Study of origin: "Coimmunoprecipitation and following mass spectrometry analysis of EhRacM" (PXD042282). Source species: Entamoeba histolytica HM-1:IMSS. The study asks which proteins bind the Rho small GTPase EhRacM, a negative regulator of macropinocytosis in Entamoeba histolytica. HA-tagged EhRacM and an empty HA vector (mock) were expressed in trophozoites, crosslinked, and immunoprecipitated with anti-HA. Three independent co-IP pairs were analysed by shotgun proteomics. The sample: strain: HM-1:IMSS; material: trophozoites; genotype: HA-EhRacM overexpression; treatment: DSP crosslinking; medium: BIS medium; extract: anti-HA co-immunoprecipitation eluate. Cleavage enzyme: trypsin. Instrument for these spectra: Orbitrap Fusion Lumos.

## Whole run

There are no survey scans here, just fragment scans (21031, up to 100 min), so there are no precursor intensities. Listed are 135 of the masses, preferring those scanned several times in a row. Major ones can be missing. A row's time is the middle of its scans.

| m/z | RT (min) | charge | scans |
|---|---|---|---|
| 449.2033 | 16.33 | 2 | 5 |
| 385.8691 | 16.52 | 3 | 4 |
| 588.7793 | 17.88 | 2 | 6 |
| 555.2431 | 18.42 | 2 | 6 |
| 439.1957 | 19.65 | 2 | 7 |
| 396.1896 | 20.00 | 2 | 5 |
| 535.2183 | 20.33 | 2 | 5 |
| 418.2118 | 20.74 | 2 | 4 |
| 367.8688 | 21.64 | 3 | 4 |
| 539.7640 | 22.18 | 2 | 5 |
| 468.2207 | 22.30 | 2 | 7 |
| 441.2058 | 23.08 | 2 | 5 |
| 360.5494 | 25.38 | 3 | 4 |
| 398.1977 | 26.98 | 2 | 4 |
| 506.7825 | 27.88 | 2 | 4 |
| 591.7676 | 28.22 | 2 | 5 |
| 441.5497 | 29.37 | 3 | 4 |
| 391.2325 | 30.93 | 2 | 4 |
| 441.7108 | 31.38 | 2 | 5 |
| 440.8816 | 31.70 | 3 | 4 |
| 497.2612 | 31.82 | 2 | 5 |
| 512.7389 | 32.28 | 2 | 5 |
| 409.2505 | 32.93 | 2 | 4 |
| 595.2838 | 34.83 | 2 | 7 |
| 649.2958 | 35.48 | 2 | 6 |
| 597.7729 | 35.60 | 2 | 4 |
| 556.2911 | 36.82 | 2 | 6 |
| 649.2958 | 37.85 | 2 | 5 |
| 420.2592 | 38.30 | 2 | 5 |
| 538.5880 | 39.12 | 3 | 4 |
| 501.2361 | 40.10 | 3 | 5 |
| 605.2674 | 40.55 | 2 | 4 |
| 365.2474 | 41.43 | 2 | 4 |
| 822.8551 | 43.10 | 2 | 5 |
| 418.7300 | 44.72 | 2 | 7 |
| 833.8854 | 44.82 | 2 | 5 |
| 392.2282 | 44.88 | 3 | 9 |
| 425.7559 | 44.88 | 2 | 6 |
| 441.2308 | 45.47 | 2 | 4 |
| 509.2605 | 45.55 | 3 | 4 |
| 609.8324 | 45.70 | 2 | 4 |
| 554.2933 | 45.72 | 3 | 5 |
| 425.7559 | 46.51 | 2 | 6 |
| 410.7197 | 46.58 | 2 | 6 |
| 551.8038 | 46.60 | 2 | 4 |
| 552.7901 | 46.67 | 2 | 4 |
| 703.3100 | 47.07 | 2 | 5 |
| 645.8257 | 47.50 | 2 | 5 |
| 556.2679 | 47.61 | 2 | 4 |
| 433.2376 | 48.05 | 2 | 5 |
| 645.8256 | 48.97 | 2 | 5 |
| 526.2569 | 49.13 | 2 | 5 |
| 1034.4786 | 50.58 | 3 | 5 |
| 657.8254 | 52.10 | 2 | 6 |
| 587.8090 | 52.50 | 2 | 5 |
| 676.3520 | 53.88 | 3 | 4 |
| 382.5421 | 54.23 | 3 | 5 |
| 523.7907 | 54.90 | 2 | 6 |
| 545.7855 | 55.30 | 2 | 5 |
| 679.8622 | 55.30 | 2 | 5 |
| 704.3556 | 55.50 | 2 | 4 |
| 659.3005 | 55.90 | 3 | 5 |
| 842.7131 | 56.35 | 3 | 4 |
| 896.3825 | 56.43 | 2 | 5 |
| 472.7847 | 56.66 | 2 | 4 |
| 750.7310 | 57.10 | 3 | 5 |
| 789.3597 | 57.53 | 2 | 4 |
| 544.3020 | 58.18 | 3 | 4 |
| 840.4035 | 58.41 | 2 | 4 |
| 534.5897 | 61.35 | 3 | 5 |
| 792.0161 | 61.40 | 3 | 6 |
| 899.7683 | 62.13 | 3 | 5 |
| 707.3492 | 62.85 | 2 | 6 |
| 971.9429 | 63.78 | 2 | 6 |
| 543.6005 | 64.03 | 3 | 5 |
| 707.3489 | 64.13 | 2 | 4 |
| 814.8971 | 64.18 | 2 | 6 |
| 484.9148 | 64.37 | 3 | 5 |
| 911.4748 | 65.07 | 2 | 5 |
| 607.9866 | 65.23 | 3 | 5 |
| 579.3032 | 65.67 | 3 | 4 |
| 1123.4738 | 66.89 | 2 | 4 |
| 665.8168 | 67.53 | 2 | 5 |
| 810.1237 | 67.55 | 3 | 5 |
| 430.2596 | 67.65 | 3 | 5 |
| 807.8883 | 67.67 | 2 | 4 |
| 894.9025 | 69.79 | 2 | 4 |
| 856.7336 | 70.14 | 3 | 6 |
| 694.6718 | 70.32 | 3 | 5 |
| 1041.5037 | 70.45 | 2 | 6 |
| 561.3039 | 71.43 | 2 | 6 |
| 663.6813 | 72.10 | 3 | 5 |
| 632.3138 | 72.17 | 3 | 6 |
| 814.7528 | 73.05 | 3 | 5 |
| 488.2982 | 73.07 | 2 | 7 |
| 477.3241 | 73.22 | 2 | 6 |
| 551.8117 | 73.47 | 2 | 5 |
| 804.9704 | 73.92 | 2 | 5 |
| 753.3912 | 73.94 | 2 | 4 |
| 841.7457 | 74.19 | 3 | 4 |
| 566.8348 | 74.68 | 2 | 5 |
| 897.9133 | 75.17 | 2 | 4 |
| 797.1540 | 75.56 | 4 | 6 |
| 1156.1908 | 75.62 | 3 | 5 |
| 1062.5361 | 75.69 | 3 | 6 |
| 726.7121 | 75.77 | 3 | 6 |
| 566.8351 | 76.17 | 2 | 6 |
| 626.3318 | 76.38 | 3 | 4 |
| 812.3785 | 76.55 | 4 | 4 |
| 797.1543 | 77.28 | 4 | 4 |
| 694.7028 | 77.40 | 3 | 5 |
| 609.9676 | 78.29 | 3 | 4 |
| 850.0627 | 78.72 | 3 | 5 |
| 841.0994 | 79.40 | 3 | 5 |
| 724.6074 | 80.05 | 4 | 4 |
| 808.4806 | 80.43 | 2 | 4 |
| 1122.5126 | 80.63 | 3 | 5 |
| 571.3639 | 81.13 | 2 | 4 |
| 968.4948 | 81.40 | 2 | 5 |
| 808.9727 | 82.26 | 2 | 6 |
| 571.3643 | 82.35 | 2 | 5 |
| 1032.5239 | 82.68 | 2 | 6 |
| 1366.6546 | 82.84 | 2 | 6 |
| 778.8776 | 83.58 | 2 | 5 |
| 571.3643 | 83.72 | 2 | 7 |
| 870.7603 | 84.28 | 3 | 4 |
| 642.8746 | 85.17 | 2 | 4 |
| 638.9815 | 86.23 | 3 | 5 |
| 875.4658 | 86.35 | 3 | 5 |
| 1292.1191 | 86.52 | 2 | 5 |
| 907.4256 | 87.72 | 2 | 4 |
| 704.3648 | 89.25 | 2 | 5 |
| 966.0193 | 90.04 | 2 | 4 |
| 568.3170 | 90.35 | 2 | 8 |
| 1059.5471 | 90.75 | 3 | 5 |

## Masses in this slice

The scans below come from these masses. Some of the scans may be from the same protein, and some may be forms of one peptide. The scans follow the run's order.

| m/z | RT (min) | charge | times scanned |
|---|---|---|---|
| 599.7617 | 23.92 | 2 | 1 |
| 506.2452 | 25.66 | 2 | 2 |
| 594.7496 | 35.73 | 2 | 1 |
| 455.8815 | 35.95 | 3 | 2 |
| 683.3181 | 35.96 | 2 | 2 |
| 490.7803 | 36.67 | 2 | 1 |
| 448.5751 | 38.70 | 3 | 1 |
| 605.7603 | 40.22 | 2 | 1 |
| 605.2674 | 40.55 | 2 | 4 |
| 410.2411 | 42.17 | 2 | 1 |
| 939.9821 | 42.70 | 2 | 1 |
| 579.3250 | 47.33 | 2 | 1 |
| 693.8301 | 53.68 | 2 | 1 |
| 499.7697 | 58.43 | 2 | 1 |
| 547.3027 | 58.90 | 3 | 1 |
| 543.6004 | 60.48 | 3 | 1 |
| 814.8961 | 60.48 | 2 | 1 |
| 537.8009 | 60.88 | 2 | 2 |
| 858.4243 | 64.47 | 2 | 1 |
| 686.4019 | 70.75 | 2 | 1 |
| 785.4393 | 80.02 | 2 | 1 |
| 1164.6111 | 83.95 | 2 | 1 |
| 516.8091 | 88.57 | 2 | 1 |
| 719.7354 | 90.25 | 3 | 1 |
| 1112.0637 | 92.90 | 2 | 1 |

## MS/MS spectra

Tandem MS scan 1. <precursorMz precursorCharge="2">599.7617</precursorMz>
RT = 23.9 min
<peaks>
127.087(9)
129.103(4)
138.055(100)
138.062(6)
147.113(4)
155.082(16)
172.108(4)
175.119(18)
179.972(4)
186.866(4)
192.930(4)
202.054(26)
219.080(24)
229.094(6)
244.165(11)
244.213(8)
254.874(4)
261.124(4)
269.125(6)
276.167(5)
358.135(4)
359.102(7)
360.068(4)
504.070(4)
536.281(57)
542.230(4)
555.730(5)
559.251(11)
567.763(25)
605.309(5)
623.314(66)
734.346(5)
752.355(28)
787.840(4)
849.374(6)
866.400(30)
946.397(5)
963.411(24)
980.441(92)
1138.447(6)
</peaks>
Hits:
1. AM[Oxidation]NNESPYTR [99%]
Assignments:
mz,ion
155.08,b2-CH4SO
175.12,y1
219.08,b2
229.09,int NN
261.12,int PY
269.13,b3-CH4SO
276.17,y2
358.14,int NNE
536.28,y4
555.73,y9-NH3(2+)
567.76,prec-CH4SO(2+)
605.31,y5-H2O
623.31,y5
734.35,y6-H2O
752.36,y6
849.37,y7-NH3
866.40,y7
963.41,y8-NH3
980.44,y8

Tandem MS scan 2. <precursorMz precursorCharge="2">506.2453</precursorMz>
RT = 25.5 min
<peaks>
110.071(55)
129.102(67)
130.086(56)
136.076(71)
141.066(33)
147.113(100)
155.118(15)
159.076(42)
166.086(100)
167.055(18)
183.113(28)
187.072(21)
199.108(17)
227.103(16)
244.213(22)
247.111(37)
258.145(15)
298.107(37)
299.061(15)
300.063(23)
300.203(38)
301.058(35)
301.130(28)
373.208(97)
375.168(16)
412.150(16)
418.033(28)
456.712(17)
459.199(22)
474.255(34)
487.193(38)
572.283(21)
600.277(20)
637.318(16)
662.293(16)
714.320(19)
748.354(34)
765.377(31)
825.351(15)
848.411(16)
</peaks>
Hits:
1. VM[Oxidation]QYTPEK [99%]
Assignments:
mz,ion
129.10,y1-H2O
130.09,y1-NH3
136.08,immonium Y
147.11,y1
183.11,b2-CH4SO
247.11,b2
258.15,y2-H2O
373.21,y3
375.17,b3
456.71,y7(2+)
474.26,y4
637.32,y5
748.35,y6-NH3
765.38,y6
848.41,y7-CH4SO

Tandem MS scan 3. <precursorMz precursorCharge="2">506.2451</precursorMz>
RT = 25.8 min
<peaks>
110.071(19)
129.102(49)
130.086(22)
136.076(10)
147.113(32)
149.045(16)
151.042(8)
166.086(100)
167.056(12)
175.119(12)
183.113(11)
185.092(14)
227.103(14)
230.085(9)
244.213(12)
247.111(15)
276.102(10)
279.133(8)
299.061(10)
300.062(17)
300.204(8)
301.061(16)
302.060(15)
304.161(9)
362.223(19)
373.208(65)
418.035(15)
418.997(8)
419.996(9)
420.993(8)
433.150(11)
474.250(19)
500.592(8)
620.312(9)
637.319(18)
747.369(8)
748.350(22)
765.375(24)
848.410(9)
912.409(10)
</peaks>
The same precursor as scan 2 and at about the same time. Recurring here: that scan's b2, y1, y3, y4, y5 and y6.
Hits:
1. VM[Oxidation]QYTPEK [99%]
Assignments:
mz,ion
129.10,y1-H2O
130.09,y1-NH3
136.08,immonium Y
147.11,y1
183.11,b2-CH4SO
247.11,b2
373.21,y3
474.25,y4
637.32,y5
747.37,y6-H2O
748.35,y6-NH3
765.38,y6
848.41,y7-CH4SO
912.41,y7

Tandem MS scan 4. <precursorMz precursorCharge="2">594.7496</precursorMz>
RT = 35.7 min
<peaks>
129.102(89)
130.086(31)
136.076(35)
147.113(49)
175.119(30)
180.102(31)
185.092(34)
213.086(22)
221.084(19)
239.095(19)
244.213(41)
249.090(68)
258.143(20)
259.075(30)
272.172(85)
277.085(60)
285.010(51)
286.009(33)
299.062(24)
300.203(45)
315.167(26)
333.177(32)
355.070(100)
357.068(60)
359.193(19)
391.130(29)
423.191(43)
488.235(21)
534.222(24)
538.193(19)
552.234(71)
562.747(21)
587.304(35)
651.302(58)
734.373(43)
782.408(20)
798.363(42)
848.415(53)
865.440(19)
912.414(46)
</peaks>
Hits:
1. M[Oxidation]ENFVEM[Oxidation]EK [99%]
Assignments:
mz,ion
129.10,y1-H2O
130.09,y1-NH3
147.11,y1
213.09,b2-CH4SO
249.09,a2
258.14,y2-H2O
259.08,b2-H2O
277.09,b2
359.19,y3-CH4SO
391.13,b3
423.19,y3
488.24,y4-CH4SO
534.22,y4-H2O
538.19,b4
552.23,y4
562.75,prec-CH4SO(2+)
587.30,y5-CH4SO
651.30,y5
734.37,y6-CH4SO
798.36,y6
848.42,y7-CH4SO
912.41,y7

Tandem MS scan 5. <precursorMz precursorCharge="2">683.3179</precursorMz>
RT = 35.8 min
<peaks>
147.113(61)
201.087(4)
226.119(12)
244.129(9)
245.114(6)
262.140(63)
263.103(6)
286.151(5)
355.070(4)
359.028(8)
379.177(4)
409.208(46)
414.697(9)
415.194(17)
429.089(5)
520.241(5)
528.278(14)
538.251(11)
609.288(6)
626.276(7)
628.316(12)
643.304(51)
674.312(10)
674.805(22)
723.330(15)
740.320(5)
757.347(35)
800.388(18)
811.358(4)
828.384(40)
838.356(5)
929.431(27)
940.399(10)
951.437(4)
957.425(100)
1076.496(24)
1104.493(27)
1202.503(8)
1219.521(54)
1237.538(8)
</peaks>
Hits:
1. REEIDNAEFDK [99%]
Assignments:
mz,ion
147.11,y1
201.09,int AE
244.13,y2-H2O
245.11,y2-NH3
262.14,y2
263.10,int FD
286.15,b2
379.18,b6(2+)
409.21,y3
414.70,b7(2+)
415.19,b3
520.24,y4-H2O
528.28,b4
538.25,y4
609.29,y5
626.28,b5-NH3
643.30,b5
674.31,prec-H2O(2+)
674.81,prec-NH3(2+)
723.33,y6
740.32,b6-NH3
757.35,b6
800.39,a7
811.36,b7-NH3
828.38,b7
838.36,y7
929.43,a8
940.40,b8-NH3
951.44,y8
957.43,b8
1076.50,a9
1104.49,b9
1202.50,b10-NH3
1219.52,b10

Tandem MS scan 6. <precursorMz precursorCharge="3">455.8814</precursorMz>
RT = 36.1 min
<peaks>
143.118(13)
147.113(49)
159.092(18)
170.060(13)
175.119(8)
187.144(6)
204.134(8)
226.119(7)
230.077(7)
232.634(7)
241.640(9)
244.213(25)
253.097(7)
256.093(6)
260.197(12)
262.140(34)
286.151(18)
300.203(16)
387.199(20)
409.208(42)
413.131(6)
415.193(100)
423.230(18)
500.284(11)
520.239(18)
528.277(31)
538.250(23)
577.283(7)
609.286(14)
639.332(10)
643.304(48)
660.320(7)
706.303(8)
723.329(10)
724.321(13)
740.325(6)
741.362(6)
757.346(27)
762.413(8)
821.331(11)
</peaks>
Same neutral mass as scan 5, in a different charge state and at about the same time. Recurring here: scan 5's b5, b6, y1, y2, y3, y4, y5 and y6.
Hits:
1. REEIDNAEFDK [99%]
Assignments:
mz,ion
147.11,y1
230.08,int DN
262.14,y2
286.15,b2
387.20,a3
409.21,y3
415.19,b3
500.28,a4
520.24,y4-H2O
528.28,b4
538.25,y4
609.29,y5
643.30,b5
706.30,y6-NH3
723.33,y6
740.33,b6-NH3
757.35,b6
821.33,y7-NH3

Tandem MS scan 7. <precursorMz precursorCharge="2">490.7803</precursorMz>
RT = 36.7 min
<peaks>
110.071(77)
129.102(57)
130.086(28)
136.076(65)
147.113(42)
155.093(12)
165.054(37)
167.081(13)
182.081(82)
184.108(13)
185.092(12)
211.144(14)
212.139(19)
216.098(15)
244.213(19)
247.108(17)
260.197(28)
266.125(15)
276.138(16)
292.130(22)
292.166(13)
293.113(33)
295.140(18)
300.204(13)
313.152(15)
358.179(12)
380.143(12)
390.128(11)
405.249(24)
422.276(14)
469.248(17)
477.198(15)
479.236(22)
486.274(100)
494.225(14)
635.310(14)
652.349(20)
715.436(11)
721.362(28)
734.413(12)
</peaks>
Hits:
1. HQNVLELK [99%]
Assignments:
mz,ion
110.07,immonium H
129.10,y1-H2O
130.09,y1-NH3
147.11,y1
260.20,y2
266.13,b2
479.24,b4
715.44,y6
721.36,b6

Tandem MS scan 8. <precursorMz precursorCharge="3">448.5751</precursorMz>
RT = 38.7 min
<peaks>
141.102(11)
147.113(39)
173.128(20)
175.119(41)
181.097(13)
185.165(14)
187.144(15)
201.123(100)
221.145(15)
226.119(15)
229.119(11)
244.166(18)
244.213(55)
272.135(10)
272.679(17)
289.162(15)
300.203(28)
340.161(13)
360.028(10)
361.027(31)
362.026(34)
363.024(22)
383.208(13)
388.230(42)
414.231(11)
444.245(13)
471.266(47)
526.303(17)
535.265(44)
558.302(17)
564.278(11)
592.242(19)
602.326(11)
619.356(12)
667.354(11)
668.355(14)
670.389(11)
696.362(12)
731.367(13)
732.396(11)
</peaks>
Hits:
1. DIKPQNIM[Oxidation]VNR [99%]
Assignments:
mz,ion
175.12,y1
201.12,a2
229.12,b2
272.14,y2-NH3
289.16,y2
340.16,int PQN
388.23,y3
471.27,y4-CH4SO
526.30,y9-CH4SO(2+)
535.27,y4
558.30,y9(2+)
696.36,b6

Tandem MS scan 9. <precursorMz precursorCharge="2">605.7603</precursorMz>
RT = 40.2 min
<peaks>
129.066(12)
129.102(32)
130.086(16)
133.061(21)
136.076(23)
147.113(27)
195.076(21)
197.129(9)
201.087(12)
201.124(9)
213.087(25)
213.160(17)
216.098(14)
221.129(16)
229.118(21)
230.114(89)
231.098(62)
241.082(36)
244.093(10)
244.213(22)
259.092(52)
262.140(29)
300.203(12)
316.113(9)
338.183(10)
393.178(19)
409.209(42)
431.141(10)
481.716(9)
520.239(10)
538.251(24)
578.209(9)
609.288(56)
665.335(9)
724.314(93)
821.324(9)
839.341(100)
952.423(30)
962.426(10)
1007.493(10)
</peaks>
Compared with scan 5, this peptide measures about 155.12 Da lighter. The peaks in common include scan 5's y1, y2, y3, y4 and y5.
Hits:
1. EEIDN[Deamidated]AEFDK [99%]
Assignments:
mz,ion
129.10,y1-H2O
130.09,y1-NH3
147.11,y1
201.09,int AE
201.12,int ID-CO
229.12,int ID
231.10,a2
241.08,b2-H2O
259.09,b2
262.14,y2
316.11,int N[Deamidated]AE
409.21,y3
431.14,int DN[Deamidated]AE
520.24,y4-H2O
538.25,y4
609.29,y5
724.31,y6
821.32,y7-H2O
839.34,y7
952.42,y8

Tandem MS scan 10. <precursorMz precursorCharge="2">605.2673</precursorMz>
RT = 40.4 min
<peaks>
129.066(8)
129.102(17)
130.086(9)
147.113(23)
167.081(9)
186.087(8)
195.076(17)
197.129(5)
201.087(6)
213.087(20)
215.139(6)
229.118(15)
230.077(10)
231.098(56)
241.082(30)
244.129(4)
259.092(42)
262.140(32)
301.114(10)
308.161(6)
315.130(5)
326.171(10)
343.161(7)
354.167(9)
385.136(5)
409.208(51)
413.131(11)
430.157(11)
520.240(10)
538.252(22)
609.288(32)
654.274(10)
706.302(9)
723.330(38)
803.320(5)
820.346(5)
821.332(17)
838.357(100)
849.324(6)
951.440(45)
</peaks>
Against scan 9, the neutral mass is about 0.99 Da lighter. Recurring here: that scan's b2, y1, y2, y3, y4 and y5. Shifted by that mass: scan 9's y6 to 723.33, y7 to 838.36, y8 to 951.44.
Hits:
1. EEIDNAEFDK [99%]
Assignments:
mz,ion
129.10,y1-H2O
130.09,y1-NH3
147.11,y1
186.09,int NA
201.09,int AE
229.12,int ID
230.08,int DN
231.10,a2
241.08,b2-H2O
244.13,y2-H2O
259.09,b2
262.14,y2
301.11,int DNA
315.13,int NAE
343.16,int IDN
354.17,b3-H2O
409.21,y3
430.16,int DNAE
520.24,y4-H2O
538.25,y4
609.29,y5
654.27,b6-H2O
706.30,y6-NH3
723.33,y6
820.35,y7-H2O
821.33,y7-NH3
838.36,y7
951.44,y8

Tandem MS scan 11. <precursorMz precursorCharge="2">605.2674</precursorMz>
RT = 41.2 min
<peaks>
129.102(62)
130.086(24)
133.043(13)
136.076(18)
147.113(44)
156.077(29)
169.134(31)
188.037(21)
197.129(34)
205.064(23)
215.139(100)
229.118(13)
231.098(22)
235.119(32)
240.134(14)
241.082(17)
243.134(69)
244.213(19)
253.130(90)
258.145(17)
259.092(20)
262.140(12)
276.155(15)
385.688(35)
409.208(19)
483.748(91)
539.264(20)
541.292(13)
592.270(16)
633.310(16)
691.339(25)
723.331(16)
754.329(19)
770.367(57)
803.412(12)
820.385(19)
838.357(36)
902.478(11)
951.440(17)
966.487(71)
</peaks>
Same precursor as scan 10. Shared peaks include scan 10's b2, y1, y2, y3, y6, y7 and y8.
Hits:
1. EEIDNAEFDK [99%]
Assignments:
mz,ion
129.10,y1-H2O
130.09,y1-NH3
147.11,y1
231.10,a2
241.08,b2-H2O
259.09,b2
262.14,y2
409.21,y3
723.33,y6
838.36,y7
951.44,y8

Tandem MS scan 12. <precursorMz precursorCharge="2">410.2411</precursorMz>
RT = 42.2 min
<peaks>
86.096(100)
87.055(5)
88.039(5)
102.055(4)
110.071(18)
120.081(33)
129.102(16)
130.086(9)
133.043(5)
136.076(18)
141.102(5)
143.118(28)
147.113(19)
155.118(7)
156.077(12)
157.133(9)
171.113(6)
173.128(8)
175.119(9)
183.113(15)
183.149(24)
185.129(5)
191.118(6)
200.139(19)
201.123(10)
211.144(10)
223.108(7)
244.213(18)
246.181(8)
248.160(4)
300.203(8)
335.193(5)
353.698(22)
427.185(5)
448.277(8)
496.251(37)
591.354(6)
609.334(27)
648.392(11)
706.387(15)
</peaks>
Hits:
1. LPIGYTR [95%]
Assignments:
mz,ion
86.10,immonium L/I
136.08,immonium Y
143.12,int IG-CO
171.11,int IG
175.12,y1
183.15,a2
211.14,b2
353.70,y6(2+)
496.25,y4
609.33,y5
706.39,y6

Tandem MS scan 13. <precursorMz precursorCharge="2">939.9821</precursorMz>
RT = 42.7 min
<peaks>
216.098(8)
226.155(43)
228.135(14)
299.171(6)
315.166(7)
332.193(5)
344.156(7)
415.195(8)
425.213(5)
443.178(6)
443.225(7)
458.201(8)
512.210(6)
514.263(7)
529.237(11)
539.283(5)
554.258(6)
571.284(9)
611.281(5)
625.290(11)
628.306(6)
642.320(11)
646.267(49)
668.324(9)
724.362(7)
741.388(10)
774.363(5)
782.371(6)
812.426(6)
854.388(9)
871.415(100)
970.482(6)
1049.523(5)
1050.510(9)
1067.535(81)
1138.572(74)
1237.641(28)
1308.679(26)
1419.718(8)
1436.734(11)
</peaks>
Hits:
1. INSQQAVAPVPKPSEENA [99%]
Assignments:
mz,ion
216.10,int SQ
226.16,int PK
228.14,b2
299.17,int QAV
315.17,b3
344.16,int SQQ
415.20,int SQQA
425.21,b4-H2O
443.18,int PSEE
443.23,b4
458.20,int NSQQ
539.28,int PKPSE
554.26,b5-NH3
571.28,b5
625.29,b6-NH3
642.32,b6
646.27,y6
668.32,int PKPSEE
724.36,b7-NH3
741.39,b7
774.36,y7
812.43,b8
854.39,y8-NH3
871.42,y8
970.48,y9
1049.52,y10-H2O
1050.51,y10-NH3
1067.54,y10
1138.57,y11
1237.64,y12
1308.68,y13
1419.72,y14-NH3
1436.73,y14

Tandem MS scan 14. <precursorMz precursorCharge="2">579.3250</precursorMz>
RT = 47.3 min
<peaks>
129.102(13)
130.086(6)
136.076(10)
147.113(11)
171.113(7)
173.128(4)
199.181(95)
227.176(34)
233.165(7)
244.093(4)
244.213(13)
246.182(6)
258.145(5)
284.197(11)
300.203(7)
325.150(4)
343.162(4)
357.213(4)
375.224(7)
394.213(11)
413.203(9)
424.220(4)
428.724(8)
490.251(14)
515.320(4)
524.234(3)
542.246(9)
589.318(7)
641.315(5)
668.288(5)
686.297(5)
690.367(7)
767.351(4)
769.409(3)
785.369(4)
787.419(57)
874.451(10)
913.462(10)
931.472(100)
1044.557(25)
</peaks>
Hits:
1. ILGSPTVDEVK [99%]
Assignments:
mz,ion
129.10,y1-H2O
130.09,y1-NH3
147.11,y1
171.11,int LG
199.18,a2
227.18,b2
246.18,y2
258.15,int LGS
284.20,b3
343.16,int GSPT
357.21,y3-H2O
375.22,y3
394.21,y7(2+)
413.20,int PTVD
428.72,y8-H2O(2+)
490.25,y4
542.25,int PTVDE
589.32,y5
641.32,int PTVDEV
690.37,y6
769.41,y7-H2O
787.42,y7
874.45,y8
913.46,y9-H2O
931.47,y9
1044.56,y10

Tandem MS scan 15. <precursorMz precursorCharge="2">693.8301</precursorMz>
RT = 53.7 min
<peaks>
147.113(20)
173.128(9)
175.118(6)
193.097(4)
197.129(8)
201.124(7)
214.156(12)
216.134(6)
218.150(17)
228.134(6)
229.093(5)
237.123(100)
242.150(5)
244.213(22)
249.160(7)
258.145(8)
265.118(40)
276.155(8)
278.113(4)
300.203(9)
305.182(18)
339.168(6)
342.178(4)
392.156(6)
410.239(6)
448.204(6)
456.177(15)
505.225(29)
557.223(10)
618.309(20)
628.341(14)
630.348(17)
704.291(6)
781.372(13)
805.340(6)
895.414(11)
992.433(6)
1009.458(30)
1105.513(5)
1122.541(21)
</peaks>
Hits:
1. TYINNYLGGDEK [99%]
Assignments:
mz,ion
147.11,y1
228.13,int IN
229.09,int NN
237.12,a2
258.15,y2-H2O
265.12,b2
276.16,y2
278.11,int NY
342.18,int INN
392.16,int NNY
448.20,y4
505.23,y5
618.31,y6
781.37,y7
895.41,y8
992.43,y9-NH3
1009.46,y9
1105.51,y10-NH3
1122.54,y10

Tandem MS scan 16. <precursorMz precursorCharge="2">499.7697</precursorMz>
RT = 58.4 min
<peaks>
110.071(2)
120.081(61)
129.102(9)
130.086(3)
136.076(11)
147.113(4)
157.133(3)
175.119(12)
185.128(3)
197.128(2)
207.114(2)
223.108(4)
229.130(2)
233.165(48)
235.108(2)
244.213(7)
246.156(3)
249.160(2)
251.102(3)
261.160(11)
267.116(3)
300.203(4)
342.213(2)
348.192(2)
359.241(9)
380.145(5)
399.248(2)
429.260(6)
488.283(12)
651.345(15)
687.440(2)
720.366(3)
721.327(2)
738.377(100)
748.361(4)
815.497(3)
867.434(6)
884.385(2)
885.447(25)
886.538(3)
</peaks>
Hits:
1. LFSYELAR [99%]
Assignments:
mz,ion
120.08,immonium F
136.08,immonium Y
157.13,int LA-CO
175.12,y1
185.13,int LA
207.11,int FS-CO
223.11,int SY-CO
229.13,y2-NH3
233.17,a2
235.11,int FS
246.16,y2
251.10,int SY
261.16,b2
342.21,y3-NH3
348.19,b3
359.24,y3
380.15,int SYE
488.28,y4
651.35,y5
720.37,y6-H2O
738.38,y6
867.43,y7-H2O
885.45,y7

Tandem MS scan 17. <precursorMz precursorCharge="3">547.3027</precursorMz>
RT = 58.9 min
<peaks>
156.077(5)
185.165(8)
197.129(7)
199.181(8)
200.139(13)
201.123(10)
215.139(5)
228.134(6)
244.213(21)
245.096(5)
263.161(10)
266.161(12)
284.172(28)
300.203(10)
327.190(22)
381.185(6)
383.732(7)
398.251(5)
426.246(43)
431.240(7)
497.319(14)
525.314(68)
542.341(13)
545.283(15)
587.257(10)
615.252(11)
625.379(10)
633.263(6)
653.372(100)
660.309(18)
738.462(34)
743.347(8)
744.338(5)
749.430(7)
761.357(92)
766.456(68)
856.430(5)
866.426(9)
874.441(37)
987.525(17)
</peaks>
Hits:
1. RPTAVQLITDNFHK [99%]
Assignments:
mz,ion
197.13,int IT-H2O
200.14,int VQ-CO
215.14,int IT
228.13,int VQ
263.16,b5(2+)
266.16,y2-H2O
284.17,y2
327.19,b6(2+)
381.19,y6(2+)
383.73,b7(2+)
398.25,a4
426.25,b4
431.24,y3
497.32,a5
525.31,b5
545.28,y4
625.38,a6
653.37,b6
660.31,y5
738.46,a7
743.35,y6-H2O
744.34,y6-NH3
749.43,b7-NH3
761.36,y6
766.46,b7
856.43,y7-H2O
874.44,y7
987.53,y8

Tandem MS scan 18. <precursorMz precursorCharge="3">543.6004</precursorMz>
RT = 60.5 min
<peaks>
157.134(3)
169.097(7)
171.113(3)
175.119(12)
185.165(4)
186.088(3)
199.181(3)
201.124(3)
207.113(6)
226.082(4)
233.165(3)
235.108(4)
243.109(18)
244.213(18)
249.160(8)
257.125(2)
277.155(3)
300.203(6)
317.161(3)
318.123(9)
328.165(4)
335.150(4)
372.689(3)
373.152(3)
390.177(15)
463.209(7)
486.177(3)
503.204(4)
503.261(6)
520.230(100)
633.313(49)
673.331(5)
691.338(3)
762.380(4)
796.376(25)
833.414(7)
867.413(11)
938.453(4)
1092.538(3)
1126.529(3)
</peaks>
Hits:
1. NQFISTAAYLGQC[Carbamidomethyl]R [99%]
Assignments:
mz,ion
171.11,int LG
175.12,y1
186.09,int GQ
201.12,int IS
207.11,int AY-CO
226.08,b2-NH3
235.11,int AY
243.11,b2
249.16,int YL-CO
277.16,int YL
317.16,y5(2+)
318.12,y2-NH3
335.15,y2
373.15,b3-NH3
390.18,b3
463.21,y3
503.20,y4-NH3
503.26,b4
520.23,y4
633.31,y5
673.33,b6-H2O
691.34,b6
762.38,b7
796.38,y6
833.41,b8
867.41,y7
938.45,y8
1092.54,b10-NH3
1126.53,y10

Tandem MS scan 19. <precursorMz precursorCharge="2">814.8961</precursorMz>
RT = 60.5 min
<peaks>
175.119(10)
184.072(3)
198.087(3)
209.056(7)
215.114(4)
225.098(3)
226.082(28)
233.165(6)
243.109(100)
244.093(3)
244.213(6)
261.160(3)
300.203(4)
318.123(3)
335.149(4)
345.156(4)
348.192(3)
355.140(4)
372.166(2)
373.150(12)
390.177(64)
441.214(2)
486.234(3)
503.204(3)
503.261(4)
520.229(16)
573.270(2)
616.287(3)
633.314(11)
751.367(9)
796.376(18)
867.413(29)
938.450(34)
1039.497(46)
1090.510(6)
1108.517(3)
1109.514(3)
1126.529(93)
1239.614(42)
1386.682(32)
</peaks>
Same neutral mass as scan 18, in a different charge state and at about the same time. Recurring here: scan 18's y1, y2, y4, y5, y6, y7, y8 and y10.
Hits:
1. NQFISTAAYLGQC[Carbamidomethyl]R [99%]
Assignments:
mz,ion
175.12,y1
215.11,a2
225.10,b2-H2O
226.08,b2-NH3
233.17,int FI-CO
243.11,b2
261.16,int FI
318.12,y2-NH3
335.15,y2
348.19,int FIS
372.17,b3-H2O
373.15,b3-NH3
390.18,b3
486.23,b4-NH3
503.20,y4-NH3
503.26,b4
520.23,y4
573.27,b5-NH3
616.29,y5-NH3
633.31,y5
796.38,y6
867.41,y7
938.45,y8
1039.50,y9
1108.52,y10-H2O
1109.51,y10-H2O+i
1126.53,y10
1239.61,y11
1386.68,y12

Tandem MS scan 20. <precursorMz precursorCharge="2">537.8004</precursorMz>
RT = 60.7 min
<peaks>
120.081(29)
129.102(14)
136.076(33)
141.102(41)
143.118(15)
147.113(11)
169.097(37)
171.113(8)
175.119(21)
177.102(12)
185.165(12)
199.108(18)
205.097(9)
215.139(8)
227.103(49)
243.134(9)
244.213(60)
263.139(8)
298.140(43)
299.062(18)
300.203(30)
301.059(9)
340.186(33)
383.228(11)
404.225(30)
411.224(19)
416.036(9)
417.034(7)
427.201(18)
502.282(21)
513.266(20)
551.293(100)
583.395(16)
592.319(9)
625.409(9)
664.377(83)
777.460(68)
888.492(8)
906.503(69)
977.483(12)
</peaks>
Hits:
1. APELIFGATR [99%]
Assignments:
mz,ion
120.08,immonium F
141.10,a2
169.10,b2
175.12,y1
177.10,int FG-CO
199.11,int PE-CO
205.10,int FG
215.14,int EL-CO
227.10,int PE
243.13,int EL
298.14,b3
340.19,int PEL
383.23,a4
404.23,y4
411.22,b4
502.28,y9(2+)
551.29,y5
664.38,y6
777.46,y7
888.49,y8-H2O
906.50,y8

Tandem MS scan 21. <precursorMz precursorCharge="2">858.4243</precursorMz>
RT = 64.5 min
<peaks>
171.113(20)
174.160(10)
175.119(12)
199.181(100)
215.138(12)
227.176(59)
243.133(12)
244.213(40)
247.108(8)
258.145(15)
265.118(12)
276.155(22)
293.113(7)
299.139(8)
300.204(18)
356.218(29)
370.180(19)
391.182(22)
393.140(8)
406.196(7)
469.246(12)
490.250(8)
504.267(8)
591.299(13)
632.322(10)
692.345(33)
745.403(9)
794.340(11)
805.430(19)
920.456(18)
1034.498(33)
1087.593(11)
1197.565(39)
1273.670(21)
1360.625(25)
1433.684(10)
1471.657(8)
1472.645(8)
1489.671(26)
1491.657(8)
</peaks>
Hits:
1. LIEYYNDITSDEIK [95%]
Assignments:
mz,ion
199.18,a2
215.14,int IT
227.18,b2
243.13,int IE
265.12,int EY-CO
293.11,int EY
356.22,b3
393.14,int YND
406.20,int IEY
504.27,y4
591.30,y5
692.35,y6
805.43,y7
920.46,y8
1034.50,y9
1197.57,y10
1360.63,y11
1471.66,y12-H2O
1472.65,y12-NH3
1489.67,y12

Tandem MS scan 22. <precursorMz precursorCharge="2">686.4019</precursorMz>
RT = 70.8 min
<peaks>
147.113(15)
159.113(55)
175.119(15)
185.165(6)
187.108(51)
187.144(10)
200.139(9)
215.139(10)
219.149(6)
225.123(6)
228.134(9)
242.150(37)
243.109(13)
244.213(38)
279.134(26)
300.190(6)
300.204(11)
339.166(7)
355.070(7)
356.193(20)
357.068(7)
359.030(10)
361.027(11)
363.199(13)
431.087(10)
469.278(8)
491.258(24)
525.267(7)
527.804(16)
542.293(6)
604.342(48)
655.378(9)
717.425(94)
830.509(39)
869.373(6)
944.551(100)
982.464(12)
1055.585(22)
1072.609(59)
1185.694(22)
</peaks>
Hits:
1. SVIQNIIIQSTR [99%]
Assignments:
mz,ion
159.11,a2
175.12,y1
187.11,b2
200.14,int NI-CO
228.13,int NI
242.15,int IQ
243.11,int QN
300.19,b3
356.19,int IQN
363.20,y3
469.28,int IQNI
491.26,y4
525.27,b5-NH3
527.80,y9-H2O(2+)
542.29,b5
604.34,y5
655.38,b6
717.43,y6
830.51,y7
944.55,y8
1055.59,y9-NH3
1072.61,y9
1185.69,y10

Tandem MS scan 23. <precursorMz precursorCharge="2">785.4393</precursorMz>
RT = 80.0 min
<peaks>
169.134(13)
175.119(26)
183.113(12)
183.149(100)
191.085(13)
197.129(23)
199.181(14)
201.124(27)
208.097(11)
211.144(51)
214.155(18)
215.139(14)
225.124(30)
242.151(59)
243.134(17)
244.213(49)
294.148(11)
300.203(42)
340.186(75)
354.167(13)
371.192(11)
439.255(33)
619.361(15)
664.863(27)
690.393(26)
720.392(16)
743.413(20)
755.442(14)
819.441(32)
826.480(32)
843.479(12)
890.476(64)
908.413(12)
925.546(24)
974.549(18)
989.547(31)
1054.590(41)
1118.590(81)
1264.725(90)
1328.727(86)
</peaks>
Hits:
1. LQPIEVAEAAM[Oxidation]LLR [99%]
Assignments:
mz,ion
175.12,y1
214.16,a2
225.12,b2-NH3
242.15,b2
340.19,int PIE
371.19,int VAEA
439.26,int PIEV
619.36,y5
664.86,y12(2+)
690.39,y6
755.44,y7-CH4SO
819.44,y7
826.48,y8-CH4SO
890.48,y8
925.55,y9-CH4SO
989.55,y9
1054.59,y10-CH4SO
1118.59,y10
1264.73,y12-CH4SO
1328.73,y12

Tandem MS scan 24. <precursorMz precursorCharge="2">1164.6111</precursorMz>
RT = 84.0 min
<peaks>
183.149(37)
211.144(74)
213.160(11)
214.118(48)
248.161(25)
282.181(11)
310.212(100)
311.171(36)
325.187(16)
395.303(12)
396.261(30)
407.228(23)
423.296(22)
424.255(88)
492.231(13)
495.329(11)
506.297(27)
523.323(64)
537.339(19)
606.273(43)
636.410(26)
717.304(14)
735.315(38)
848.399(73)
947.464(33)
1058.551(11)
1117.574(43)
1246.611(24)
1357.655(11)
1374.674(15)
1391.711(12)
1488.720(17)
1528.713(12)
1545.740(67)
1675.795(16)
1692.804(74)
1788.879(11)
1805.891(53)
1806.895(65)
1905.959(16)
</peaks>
Hits:
1. VNPLVIFGNQEGLVLENEDTK [99%]
Assignments:
mz,ion
183.15,int PL-CO
211.14,int PL
213.16,int LV
214.12,b2
248.16,y2
310.21,int PLV
311.17,b3
325.19,int NPL
396.26,a4
407.23,b4-NH3
423.30,int PLVI
424.26,b4
492.23,y4
495.33,a5
506.30,b5-NH3
523.32,b5
606.27,y5
636.41,b6
717.30,y6-H2O
735.32,y6
848.40,y7
947.46,y8
1117.57,y10
1246.61,y11
1357.66,y12-NH3
1374.67,y12
1488.72,y13
1528.71,y14-NH3
1545.74,y14
1692.80,y15
1788.88,y16-NH3
1805.89,y16
1806.90,y16+i

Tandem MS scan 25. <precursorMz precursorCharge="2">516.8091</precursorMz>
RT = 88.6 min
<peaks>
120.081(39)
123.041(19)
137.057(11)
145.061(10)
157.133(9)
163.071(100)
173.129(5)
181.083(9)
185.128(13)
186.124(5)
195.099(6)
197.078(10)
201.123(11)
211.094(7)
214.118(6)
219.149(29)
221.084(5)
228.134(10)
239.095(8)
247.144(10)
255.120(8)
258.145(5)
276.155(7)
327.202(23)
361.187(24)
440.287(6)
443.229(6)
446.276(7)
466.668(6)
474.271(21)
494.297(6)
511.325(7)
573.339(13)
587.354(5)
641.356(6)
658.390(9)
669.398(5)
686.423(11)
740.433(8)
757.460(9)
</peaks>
Hits:
1. FVNLVLALSG [99%]
Assignments:
mz,ion
120.08,immonium F
145.06,y2-H2O
157.13,int LA-CO
163.07,y2
173.13,int LS-CO
185.13,int LA
186.12,int VN-CO
201.12,int LS
214.12,int VN
219.15,a2
228.13,int NL
247.14,b2
258.15,y3-H2O
276.16,y3
327.20,int VNL
361.19,b3
440.29,int NLVL
446.28,a4
474.27,b4
573.34,b5
669.40,b6-NH3
686.42,b6
740.43,b7-NH3
757.46,b7

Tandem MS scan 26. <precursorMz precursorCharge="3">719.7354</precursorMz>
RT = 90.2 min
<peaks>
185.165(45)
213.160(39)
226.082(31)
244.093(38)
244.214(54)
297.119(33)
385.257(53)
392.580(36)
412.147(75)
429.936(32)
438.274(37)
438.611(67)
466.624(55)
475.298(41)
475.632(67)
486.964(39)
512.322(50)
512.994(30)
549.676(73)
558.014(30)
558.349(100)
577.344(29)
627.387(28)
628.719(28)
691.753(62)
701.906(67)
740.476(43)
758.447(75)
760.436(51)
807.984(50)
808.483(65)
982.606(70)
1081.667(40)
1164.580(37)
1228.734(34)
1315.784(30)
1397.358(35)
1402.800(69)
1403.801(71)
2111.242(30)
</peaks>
Hits:
1. ENADIVISSFVELLNKPLR [99%]
Assignments:
mz,ion
226.08,b2-H2O
244.09,b2
297.12,b3-H2O
385.26,y3
412.15,b4-H2O
627.39,y5
701.91,y12(2+)
740.48,y6
758.45,y13(2+)
807.98,y14(2+)
808.48,y14(2+)+i
982.61,y8
1081.67,y9
1228.73,y10
1315.78,y11
1402.80,y12
1403.80,y12+i

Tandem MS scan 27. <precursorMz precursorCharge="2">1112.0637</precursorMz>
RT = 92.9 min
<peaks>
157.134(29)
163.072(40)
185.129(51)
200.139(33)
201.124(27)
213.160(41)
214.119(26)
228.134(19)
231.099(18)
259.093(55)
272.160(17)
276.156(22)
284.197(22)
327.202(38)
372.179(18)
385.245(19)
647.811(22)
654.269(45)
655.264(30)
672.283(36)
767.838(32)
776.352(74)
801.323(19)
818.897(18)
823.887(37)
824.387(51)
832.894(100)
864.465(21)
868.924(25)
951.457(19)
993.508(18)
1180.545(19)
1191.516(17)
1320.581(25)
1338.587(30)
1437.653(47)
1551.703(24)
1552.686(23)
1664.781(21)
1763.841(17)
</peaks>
Against scan 25, this peptide measures about 1190.51 Da heavier. Recurring here: that scan's y2 and y3. Moved by the same mass: scan 25's b2 to 1437.65 (b12 here), b3 to 1551.70 (b13 here), b4 to 1664.78 (b14 here), b5 to 1763.84 (b15 here).
Hits:
1. EEIDNAEFDKFVNLVLALSG [99%]
Assignments:
mz,ion
157.13,int LA-CO
163.07,y2
185.13,int LA
200.14,int NL-CO
201.12,int LS
213.16,int LV
214.12,int VN
228.13,int NL
231.10,a2
259.09,b2
272.16,int ALS
276.16,y3
284.20,int VLA
327.20,int VNL
372.18,b3
385.25,int LALS
654.27,b6-H2O
655.26,b6-NH3
672.28,b6
767.84,b13-NH3(2+)
776.35,b13(2+)
801.32,b7
823.89,b14-H2O(2+)
824.39,b14-NH3(2+)
832.89,b14(2+)
1191.52,b10
1320.58,b11-H2O
1338.59,b11
1437.65,b12
1551.70,b13
1664.78,b14
1763.84,b15

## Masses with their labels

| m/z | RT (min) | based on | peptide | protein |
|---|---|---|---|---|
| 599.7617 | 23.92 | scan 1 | AM[Oxidation]NNESPYTR | Protein kinase domain containing protein (C4M5D4) |
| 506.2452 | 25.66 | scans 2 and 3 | VM[Oxidation]QYTPEK | Protein kinase domain containing protein (C4M5D4) |
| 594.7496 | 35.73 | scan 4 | M[Oxidation]ENFVEM[Oxidation]EK | Protein kinase domain containing protein (C4M5D4) |
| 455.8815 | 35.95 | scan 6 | REEIDNAEFDK | Grainin 2 (A0A8U0WPU5) |
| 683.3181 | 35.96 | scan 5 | REEIDNAEFDK | Grainin 2 (A0A8U0WPU5) |
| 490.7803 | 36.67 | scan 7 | HQNVLELK | Protein kinase domain containing protein (C4M5D4) |
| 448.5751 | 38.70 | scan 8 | DIKPQNIM[Oxidation]VNR | Protein kinase domain containing protein (C4M5D4) |
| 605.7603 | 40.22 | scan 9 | EEIDN[Deamidated]AEFDK | Grainin 2 (A0A8U0WPU5) |
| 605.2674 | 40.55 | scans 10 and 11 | EEIDNAEFDK | Grainin 2 (A0A8U0WPU5) |
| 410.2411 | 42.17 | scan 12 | LPIGYTR | Protein kinase domain containing protein (C4M5D4) |
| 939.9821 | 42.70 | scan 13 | INSQQAVAPVPKPSEENA | Protein kinase domain containing protein (C4M5D4) |
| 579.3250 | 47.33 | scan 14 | ILGSPTVDEVK | Protein kinase domain containing protein (C4M5D4) |
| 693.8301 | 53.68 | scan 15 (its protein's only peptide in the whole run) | TYINNYLGGDEK | ER membrane protein complex subunit 3 (C4LSX6) (rests on one peptide) |
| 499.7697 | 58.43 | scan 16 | LFSYELAR | Protein kinase domain containing protein (C4M5D4) |
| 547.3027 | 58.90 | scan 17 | RPTAVQLITDNFHK | Protein kinase domain containing protein (C4M5D4) |
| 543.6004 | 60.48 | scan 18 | NQFISTAAYLGQC[Carbamidomethyl]R | Grainin 2 (A0A8U0WPU5) |
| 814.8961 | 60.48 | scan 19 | NQFISTAAYLGQC[Carbamidomethyl]R | Grainin 2 (A0A8U0WPU5) |
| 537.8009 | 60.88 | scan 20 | APELIFGATR | Protein kinase domain containing protein (C4M5D4) |
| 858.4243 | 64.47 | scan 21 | LIEYYNDITSDEIK | AP-2 complex protein, putative (B1N3T8) |
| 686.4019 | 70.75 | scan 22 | SVIQNIIIQSTR | AP-2 complex protein, putative (B1N3T8) |
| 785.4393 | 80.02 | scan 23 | LQPIEVAEAAM[Oxidation]LLR | AP-2 complex protein, putative (B1N3T8) |
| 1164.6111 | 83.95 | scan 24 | VNPLVIFGNQEGLVLENEDTK | Protein kinase domain containing protein (C4M5D4) |
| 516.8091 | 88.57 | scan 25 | FVNLVLALSG | Grainin 2 (A0A8U0WPU5) |
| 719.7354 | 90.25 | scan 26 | ENADIVISSFVELLNKPLR | AP-2 complex protein, putative (B1N3T8) |
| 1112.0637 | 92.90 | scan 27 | EEIDNAEFDKFVNLVLALSG | Grainin 2 (A0A8U0WPU5) |

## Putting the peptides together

- Scans 1, 2, 3, 4, 7, 8, 12, 13, 14, 16, 17, 20 and 24: 12 peptides of Protein kinase domain containing protein (EHI_121880, C4M5D4). These scans cover residues 12-32, 83-90, 127-141, 155-165, 198-207, 246-266, 295-316, 354-362 and 365-382 of its 382 residues.
- Scans 5, 6, 9, 10, 11, 18, 19, 25 and 27: 5 peptides of Grainin 2 (EHI_167310, A0A8U0WPU5). These scans cover residues 169-182 and 193-213 of its 213 residues.
- Scans 21, 22, 23 and 26: 4 peptides of AP-2 complex protein, putative (EHI_081400, B1N3T8). These scans cover residues 27-38, 205-218, 378-396 and 410-423 of its 541 residues.